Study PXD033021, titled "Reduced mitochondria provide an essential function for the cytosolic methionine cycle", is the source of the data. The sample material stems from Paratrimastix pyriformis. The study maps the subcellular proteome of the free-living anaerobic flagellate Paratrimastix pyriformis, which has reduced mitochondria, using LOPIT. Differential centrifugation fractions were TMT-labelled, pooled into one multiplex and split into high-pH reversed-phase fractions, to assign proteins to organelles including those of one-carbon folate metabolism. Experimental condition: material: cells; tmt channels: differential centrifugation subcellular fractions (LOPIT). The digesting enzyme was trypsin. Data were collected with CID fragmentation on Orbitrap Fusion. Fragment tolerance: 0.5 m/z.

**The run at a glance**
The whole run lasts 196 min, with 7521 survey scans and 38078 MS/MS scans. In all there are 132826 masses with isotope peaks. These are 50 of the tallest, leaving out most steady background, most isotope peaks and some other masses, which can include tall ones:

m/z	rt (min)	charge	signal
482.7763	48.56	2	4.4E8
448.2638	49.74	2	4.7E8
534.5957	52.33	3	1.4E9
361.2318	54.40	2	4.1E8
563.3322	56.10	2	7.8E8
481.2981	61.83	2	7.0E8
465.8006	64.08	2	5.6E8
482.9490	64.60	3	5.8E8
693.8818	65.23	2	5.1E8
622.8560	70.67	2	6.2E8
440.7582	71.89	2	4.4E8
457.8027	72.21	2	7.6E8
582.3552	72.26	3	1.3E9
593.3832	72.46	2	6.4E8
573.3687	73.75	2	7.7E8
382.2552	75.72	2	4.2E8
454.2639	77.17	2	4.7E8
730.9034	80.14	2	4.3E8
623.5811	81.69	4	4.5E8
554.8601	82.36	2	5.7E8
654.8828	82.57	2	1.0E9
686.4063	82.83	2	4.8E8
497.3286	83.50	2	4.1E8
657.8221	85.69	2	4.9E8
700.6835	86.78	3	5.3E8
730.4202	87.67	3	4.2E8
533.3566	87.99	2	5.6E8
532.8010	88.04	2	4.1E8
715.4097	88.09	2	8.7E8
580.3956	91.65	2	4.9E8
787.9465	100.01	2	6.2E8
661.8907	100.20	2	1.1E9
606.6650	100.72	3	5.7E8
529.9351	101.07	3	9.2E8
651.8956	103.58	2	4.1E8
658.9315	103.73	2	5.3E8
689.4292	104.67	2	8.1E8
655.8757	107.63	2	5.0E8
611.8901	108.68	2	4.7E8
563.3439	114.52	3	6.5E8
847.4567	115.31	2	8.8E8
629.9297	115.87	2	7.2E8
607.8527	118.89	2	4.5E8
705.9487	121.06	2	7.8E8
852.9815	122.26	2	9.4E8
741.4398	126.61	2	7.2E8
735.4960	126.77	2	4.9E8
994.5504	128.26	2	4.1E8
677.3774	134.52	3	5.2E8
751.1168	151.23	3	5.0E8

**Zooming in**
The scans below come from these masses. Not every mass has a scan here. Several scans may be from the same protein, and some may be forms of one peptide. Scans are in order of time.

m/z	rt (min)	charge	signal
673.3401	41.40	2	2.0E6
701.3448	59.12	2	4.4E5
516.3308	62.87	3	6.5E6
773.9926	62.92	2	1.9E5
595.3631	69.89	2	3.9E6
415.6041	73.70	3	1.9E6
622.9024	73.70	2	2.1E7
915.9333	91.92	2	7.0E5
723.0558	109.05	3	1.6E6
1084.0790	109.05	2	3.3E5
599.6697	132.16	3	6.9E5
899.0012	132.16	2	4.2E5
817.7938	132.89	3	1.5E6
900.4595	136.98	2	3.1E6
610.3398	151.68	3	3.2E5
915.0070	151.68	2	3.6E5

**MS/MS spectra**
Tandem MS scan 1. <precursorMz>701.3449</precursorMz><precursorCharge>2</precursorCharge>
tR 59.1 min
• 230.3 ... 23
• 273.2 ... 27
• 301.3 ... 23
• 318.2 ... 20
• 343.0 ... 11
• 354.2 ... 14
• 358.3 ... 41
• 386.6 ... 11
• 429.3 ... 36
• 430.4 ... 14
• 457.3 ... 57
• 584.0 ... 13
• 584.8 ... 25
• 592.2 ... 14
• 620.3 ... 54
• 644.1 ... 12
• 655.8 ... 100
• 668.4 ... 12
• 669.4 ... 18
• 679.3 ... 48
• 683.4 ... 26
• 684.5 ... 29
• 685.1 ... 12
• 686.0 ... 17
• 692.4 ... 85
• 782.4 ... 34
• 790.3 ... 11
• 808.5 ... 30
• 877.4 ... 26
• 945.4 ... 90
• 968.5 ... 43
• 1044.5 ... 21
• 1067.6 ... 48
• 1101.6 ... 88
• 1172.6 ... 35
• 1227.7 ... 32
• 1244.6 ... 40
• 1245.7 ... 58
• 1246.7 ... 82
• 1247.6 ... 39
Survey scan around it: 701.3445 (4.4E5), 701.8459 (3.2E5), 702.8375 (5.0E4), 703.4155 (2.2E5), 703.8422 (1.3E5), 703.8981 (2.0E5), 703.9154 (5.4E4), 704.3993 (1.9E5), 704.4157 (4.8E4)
Ions assigned: 782.4: y6, 945.4: y7, 1044.5: y8, 1101.6: y9, 301.3: b1, 358.3: b2, 457.3: b3, 620.3: b4, 808.5: b6, 968.5: b7, 1067.6: b8, 1227.7: b9, 318.2: y2-NH3, 273.2: a1, 429.3: a3, 692.4: precursor-H2O 2+
First choice: [TMT6plex]-AGVYSTC[Carbamidomethyl]VC[Carbamidomethyl]R
Match probability: 0.99

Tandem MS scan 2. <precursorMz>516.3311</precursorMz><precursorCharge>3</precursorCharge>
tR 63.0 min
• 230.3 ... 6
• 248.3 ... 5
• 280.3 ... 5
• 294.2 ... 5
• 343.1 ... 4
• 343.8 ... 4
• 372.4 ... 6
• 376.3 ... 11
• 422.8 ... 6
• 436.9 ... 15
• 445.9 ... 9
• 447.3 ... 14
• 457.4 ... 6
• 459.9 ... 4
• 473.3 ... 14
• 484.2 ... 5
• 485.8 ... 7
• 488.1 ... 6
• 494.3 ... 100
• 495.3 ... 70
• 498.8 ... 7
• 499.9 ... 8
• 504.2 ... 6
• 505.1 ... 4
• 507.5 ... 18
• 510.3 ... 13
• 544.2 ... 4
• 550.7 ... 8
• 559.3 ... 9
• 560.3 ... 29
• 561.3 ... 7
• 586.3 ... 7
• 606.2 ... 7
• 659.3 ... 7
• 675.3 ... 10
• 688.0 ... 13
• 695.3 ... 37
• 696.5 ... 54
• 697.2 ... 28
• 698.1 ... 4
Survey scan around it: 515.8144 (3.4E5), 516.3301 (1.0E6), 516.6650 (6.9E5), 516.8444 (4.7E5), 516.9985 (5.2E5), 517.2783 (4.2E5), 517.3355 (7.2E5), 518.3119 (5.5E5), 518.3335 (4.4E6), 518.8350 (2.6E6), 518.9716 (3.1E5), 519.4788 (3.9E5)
Ions assigned: 376.3: y1, 447.3: y2, 560.3: y3, 675.3: y4, 436.9: b4 2+, 494.3: b5 2+, 586.3: b7 2+, 559.3: a1, 510.3: precursor-H2O 3+, 561.3: y3 13C
First choice: [TMT6plex]-K[TMT6plex]VGEDIAK[TMT6plex]
Match probability: 0.99

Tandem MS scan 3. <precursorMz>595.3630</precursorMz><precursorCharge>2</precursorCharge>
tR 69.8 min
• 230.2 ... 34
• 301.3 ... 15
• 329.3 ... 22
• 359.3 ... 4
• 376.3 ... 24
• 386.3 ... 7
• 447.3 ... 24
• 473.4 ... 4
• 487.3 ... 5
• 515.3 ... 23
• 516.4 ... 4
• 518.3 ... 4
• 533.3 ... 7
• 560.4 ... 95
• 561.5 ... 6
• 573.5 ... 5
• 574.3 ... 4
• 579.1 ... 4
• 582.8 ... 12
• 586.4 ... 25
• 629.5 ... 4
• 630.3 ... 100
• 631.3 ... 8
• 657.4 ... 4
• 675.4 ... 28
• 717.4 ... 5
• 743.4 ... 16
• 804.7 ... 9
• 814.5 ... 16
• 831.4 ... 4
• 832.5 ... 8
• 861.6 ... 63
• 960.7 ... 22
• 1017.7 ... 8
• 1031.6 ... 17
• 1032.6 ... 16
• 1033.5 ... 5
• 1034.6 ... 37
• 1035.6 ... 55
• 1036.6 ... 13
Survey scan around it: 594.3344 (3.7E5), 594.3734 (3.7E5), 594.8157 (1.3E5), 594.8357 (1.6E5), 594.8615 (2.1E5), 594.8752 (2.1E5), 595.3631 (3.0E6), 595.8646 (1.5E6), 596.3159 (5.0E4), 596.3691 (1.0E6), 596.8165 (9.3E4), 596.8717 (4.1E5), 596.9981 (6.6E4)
Relative to scan 2, the neutral mass is about 357.26 Da lighter. Recurring here: scan 2's y1, y2, y3 and y4.
Ions assigned: 376.3: y1, 447.3: y2, 560.4: y3, 675.4: y4, 804.7: y5, 861.6: y6, 329.3: b1, 386.3: b2, 515.3: b3, 630.3: b4, 743.4: b5, 814.5: b6, 359.3: y1-NH3, 657.4: y4-H2O, 301.3: a1, 487.3: a3, 586.4: precursor-H2O 2+, 516.4: b3 13C, 561.5: y3 13C, 631.3: b4 13C
First choice: [TMT6plex]-VGEDIAK[TMT6plex]
Match probability: 0.99

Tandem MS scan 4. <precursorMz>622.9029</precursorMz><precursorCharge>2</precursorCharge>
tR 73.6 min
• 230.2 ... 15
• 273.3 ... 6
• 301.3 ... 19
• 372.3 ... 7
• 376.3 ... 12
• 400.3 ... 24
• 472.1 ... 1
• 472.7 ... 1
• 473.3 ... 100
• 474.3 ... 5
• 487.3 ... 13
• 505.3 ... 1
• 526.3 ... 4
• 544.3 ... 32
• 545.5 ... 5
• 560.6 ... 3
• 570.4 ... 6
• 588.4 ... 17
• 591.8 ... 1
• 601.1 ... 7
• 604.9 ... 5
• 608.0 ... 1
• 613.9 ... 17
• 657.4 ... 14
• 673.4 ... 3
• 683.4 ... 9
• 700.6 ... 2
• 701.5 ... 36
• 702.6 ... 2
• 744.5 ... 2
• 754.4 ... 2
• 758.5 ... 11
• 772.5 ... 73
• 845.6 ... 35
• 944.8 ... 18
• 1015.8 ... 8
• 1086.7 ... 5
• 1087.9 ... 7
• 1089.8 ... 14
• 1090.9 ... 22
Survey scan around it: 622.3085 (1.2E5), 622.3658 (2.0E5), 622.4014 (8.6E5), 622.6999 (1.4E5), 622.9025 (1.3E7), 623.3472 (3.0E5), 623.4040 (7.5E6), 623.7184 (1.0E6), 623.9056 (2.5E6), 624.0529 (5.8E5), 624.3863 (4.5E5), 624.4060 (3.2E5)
Ions assigned: 376.3: y1, 473.3: y2, 544.3: y3, 657.4: y4, 758.5: y5, 845.6: y6, 944.8: y7, 301.3: b1, 400.3: b2, 487.3: b3, 588.4: b4, 701.5: b5, 772.5: b6, 526.3: y3-H2O, 570.4: b4-H2O, 683.4: b5-H2O, 754.4: b6-H2O, 273.3: a1, 372.3: a2, 673.4: a5, 744.5: a6, 613.9: precursor-H2O 2+, 474.3: y2 13C, 702.6: b5 13C
First choice: [TMT6plex]-AVSTLAPK[TMT6plex]
Match probability: 0.99

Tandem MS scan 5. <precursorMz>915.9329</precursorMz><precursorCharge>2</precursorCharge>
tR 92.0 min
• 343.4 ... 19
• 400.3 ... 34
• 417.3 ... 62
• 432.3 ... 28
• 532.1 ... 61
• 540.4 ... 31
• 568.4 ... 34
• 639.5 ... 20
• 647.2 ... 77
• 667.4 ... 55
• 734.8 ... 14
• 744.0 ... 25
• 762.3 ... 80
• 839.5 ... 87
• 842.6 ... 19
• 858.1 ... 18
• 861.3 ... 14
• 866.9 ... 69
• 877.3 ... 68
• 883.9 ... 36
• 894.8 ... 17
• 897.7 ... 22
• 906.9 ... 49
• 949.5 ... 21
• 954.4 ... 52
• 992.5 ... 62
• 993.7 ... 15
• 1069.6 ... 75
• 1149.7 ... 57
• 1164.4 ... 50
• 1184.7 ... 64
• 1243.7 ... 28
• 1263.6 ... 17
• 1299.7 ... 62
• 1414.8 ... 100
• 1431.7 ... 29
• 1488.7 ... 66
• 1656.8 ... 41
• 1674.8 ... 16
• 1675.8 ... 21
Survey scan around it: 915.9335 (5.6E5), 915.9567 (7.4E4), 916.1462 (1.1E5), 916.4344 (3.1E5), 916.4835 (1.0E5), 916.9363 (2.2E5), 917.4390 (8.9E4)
Ions assigned: 417.3: y3, 532.1: y4, 647.2: y5, 762.3: y6, 877.3: y7, 992.5: y8, 1164.4: y10, 1263.6: y11, 1431.7: y13, 1488.7: y14, 343.4: b1, 400.3: b2, 568.4: b4, 667.4: b5, 839.5: b7, 954.4: b8, 1069.6: b9, 1184.7: b10, 1299.7: b11, 1414.8: b12, 1656.8: b14, 540.4: a4, 639.5: a5, 906.9: precursor-H2O 2+
First choice: [TMT6plex]-LGPAVGDDDDDDLER
Match probability: 0.99

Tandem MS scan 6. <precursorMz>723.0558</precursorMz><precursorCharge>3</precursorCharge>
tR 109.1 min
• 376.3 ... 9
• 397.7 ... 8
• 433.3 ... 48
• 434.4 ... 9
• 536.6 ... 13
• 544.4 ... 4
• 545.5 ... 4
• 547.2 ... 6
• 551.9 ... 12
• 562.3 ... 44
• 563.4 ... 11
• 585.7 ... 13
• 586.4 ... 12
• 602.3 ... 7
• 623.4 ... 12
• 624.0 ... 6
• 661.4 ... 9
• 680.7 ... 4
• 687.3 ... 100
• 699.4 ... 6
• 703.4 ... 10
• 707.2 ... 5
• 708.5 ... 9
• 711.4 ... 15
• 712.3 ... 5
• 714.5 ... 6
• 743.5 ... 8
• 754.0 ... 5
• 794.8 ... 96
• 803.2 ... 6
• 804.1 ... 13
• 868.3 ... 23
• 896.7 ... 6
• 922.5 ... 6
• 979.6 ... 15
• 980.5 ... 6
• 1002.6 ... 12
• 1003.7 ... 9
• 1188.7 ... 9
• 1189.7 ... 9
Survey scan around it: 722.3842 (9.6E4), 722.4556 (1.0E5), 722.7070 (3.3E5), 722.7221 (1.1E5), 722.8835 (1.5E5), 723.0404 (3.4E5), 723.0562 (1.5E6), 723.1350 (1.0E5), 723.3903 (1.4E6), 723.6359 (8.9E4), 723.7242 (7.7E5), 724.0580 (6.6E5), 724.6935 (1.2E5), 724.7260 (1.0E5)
Ions assigned: 376.3: y1, 433.3: y2, 562.3: y3, 661.4: y4, 922.5: y6, 979.6: y7, 743.5: b5, 1002.6: b7, 1188.7: b9, 623.4: b10 2+, 703.4: b11 2+, 754.0: b12 2+, 868.3: b14 2+, 544.4: y3-H2O, 536.6: b8-H2O 2+, 794.8: b13-H2O 2+, 434.4: y2 13C, 563.4: y3 13C, 980.5: y7 13C, 1003.7: b7 13C
First choice: [TMT6plex]-EILGTC[Carbamidomethyl]VSVGC[Carbamidomethyl]TVEGK[TMT6plex]
Match probability: 0.99

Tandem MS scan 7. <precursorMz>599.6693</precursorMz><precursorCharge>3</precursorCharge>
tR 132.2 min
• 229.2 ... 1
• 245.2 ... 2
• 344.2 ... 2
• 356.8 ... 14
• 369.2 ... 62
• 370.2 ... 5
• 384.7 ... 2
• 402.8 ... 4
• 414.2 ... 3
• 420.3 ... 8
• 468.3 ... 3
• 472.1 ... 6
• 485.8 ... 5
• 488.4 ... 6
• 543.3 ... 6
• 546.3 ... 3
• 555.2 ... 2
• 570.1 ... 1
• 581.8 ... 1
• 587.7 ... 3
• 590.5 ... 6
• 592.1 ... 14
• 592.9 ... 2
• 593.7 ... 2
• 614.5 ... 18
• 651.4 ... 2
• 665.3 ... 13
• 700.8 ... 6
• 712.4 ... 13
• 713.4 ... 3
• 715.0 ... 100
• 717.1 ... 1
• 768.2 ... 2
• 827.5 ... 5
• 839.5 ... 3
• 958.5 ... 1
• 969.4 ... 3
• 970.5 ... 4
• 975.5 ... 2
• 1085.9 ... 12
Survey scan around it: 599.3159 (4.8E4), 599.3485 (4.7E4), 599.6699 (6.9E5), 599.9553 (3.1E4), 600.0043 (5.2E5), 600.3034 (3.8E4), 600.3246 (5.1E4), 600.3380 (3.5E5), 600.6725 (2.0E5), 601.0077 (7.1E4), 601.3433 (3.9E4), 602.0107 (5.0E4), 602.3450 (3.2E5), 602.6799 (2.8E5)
Ions assigned: 369.2: y3, 468.3: y4, 712.4: y6, 356.8: y6 2+, 827.5: y7, 414.2: y7 2+, 958.5: y8, 614.5: b4, 839.5: b7, 420.3: b7 2+, 970.5: b8, 485.8: b8 2+, 543.3: b9 2+, 665.3: b11 2+, 715.0: b12 2+, 592.1: b10 2+ or y11 2+, 370.2: y3 13C, 713.4: y6 13C
First choice: [TMT6plex]-AVTLPGAMDPFVPPR
Match probability: 0.99

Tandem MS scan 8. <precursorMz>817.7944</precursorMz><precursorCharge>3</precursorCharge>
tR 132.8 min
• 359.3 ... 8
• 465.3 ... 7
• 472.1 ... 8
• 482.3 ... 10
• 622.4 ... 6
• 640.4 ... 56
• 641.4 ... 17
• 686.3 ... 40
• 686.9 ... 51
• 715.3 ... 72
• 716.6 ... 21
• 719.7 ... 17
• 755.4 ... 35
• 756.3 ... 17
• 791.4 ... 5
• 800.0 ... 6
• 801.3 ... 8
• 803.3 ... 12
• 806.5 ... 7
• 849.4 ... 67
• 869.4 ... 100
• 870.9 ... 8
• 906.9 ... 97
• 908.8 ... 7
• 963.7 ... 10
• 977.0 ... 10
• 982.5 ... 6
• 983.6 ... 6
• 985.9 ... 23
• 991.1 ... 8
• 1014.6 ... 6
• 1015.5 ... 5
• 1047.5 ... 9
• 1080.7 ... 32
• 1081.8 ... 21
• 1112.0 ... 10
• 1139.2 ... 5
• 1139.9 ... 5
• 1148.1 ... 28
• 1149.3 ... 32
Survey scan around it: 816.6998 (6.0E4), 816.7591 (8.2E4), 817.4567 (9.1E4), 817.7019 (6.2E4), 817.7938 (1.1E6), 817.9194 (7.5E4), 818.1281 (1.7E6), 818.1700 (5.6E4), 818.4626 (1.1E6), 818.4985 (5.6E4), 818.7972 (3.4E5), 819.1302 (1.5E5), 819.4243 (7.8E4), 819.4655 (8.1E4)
Ions assigned: 482.3: y4, 640.4: y6, 755.4: y7, 1080.7: y10, 719.7: y11 2+, 869.4: y13 2+, 1047.5: y16 2+, 359.3: b1, 715.3: b4, 1014.6: b6, 686.3: b7 2+, 791.4: b9 2+, 849.4: b10 2+, 906.9: b11 2+, 985.9: b13 2+, 1139.2: b16 2+, 465.3: y4-NH3, 622.4: y6-H2O, 641.4: y6 13C, 756.3: y7 13C, 1081.8: y10 13C
First choice: [TMT6plex]-ELQDWLK[TMT6plex]PLDDGTPPIR
Match probability: 0.99

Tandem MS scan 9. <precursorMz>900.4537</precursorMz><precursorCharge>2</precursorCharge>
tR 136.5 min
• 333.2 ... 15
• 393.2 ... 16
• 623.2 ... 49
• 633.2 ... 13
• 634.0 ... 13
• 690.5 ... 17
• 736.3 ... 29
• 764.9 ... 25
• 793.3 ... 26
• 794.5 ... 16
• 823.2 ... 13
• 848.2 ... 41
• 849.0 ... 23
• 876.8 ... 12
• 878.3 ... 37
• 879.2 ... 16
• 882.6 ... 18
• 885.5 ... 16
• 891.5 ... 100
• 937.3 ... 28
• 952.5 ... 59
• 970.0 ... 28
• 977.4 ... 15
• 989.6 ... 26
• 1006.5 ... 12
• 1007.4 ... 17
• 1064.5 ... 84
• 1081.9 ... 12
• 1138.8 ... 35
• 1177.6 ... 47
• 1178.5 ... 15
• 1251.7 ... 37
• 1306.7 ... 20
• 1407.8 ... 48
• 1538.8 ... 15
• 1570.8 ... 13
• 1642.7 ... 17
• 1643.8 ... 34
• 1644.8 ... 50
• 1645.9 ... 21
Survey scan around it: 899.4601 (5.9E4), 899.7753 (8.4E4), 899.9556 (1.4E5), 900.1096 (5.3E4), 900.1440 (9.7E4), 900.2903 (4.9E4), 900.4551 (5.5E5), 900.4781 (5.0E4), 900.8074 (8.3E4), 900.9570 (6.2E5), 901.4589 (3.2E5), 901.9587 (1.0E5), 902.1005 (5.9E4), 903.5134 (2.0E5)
Ions assigned: 333.2: y3, 848.2: y7, 977.4: y8, 1064.5: y9, 1177.6: y10, 1306.7: y11, 1407.8: y12, 393.2: b1, 623.2: b3, 736.3: b4, 823.2: b5, 952.5: b6, 1138.8: b7, 1251.7: b8, 1538.8: b11, 891.5: precursor-H2O 2+, 1178.5: y10 13C
First choice: [TMT6plex]-YTELSEWLSEASR
Match probability: 0.99

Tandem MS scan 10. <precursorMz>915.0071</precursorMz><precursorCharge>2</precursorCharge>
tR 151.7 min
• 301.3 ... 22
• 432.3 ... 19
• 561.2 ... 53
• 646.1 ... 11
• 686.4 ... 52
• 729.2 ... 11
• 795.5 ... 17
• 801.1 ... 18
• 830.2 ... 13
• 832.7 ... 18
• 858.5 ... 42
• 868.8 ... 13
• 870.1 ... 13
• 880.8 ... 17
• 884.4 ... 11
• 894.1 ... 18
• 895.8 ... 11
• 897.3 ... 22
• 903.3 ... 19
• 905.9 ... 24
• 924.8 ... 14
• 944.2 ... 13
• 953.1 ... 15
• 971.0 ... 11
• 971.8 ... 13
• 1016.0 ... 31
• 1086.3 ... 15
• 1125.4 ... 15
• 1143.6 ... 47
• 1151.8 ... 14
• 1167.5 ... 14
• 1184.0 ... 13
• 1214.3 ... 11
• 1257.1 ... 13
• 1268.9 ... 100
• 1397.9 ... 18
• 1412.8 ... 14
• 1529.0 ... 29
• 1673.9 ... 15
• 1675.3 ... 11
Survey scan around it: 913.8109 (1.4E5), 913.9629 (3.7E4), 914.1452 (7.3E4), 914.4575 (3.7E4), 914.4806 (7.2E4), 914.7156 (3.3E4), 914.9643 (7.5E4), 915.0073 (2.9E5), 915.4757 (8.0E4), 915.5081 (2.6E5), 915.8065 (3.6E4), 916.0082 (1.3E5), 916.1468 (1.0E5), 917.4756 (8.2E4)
Ions assigned: 686.4: y6, 971.8: y9, 1268.9: y12, 1397.9: y13, 1529.0: y14, 301.3: b1, 432.3: b2, 561.2: b3, 1143.6: b9, 1412.8: a12, 858.5: y8 or b6, 905.9: precursor-H2O 2+
First choice: [TMT6plex]-AMEPAELGDLIATLR
Match probability: 0.99

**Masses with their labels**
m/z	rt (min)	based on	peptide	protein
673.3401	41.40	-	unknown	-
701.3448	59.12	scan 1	[TMT6plex]-AGVYSTC[Carbamidomethyl]VC[Carbamidomethyl]R	3'-phosphate/5'-hydroxy nucleic acid ligase (A0ABQ8UPW2)
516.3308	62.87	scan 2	[TMT6plex]-K[TMT6plex]VGEDIAK[TMT6plex]	60S ribosomal protein L12-A (A0ABQ8UAS1)
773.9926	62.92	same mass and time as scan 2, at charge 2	[TMT6plex]-K[TMT6plex]VGEDIAK[TMT6plex]	60S ribosomal protein L12-A (A0ABQ8UAS1)
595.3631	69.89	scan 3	[TMT6plex]-VGEDIAK[TMT6plex]	60S ribosomal protein L12-A (A0ABQ8UAS1)
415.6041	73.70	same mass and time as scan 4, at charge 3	[TMT6plex]-AVSTLAPK[TMT6plex]	60S ribosomal protein L12-A (A0ABQ8UAS1)
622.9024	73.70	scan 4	[TMT6plex]-AVSTLAPK[TMT6plex]	60S ribosomal protein L12-A (A0ABQ8UAS1)
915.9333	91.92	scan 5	[TMT6plex]-LGPAVGDDDDDDLER	3'-phosphate/5'-hydroxy nucleic acid ligase (A0ABQ8UPW2)
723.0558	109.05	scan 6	[TMT6plex]-EILGTC[Carbamidomethyl]VSVGC[Carbamidomethyl]TVEGK[TMT6plex]	60S ribosomal protein L12-A (A0ABQ8UAS1)
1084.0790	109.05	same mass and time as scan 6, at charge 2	[TMT6plex]-EILGTC[Carbamidomethyl]VSVGC[Carbamidomethyl]TVEGK[TMT6plex]	60S ribosomal protein L12-A (A0ABQ8UAS1)
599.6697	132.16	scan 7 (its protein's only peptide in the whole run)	[TMT6plex]-AVTLPGAMDPFVPPR	Uncharacterized protein (A0ABQ8UJX8) (rests on one peptide)
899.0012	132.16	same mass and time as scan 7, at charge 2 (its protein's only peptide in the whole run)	[TMT6plex]-AVTLPGAMDPFVPPR	Uncharacterized protein (A0ABQ8UJX8) (rests on one peptide)
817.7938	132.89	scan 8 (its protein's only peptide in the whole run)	[TMT6plex]-ELQDWLK[TMT6plex]PLDDGTPPIR	Transcription factor (A0ABQ8UM68) (rests on one peptide)
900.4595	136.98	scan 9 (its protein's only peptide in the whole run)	[TMT6plex]-YTELSEWLSEASR	Uncharacterized protein (A0ABQ8UM04) (rests on one peptide)
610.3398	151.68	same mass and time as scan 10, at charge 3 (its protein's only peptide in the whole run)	[TMT6plex]-AMEPAELGDLIATLR	Conserved oligomeric Golgi complex subunit 8 (A0ABQ8U977) (rests on one peptide)
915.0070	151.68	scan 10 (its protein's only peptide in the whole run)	[TMT6plex]-AMEPAELGDLIATLR	Conserved oligomeric Golgi complex subunit 8 (A0ABQ8U977) (rests on one peptide)

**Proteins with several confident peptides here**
- Scans 1 and 5: 2 peptides of 3'-phosphate/5'-hydroxy nucleic acid ligase (PAPYR_3803, A0ABQ8UPW2). These scans cover residues 282-296 and 576-585 of its 668 residues.
- Scans 2, 3, 4 and 6: 4 peptides of 60S ribosomal protein L12-A (PAPYR_9600, A0ABQ8UAS1). These scans cover residues 24-31, 41-48 and 131-146 of its 165 residues.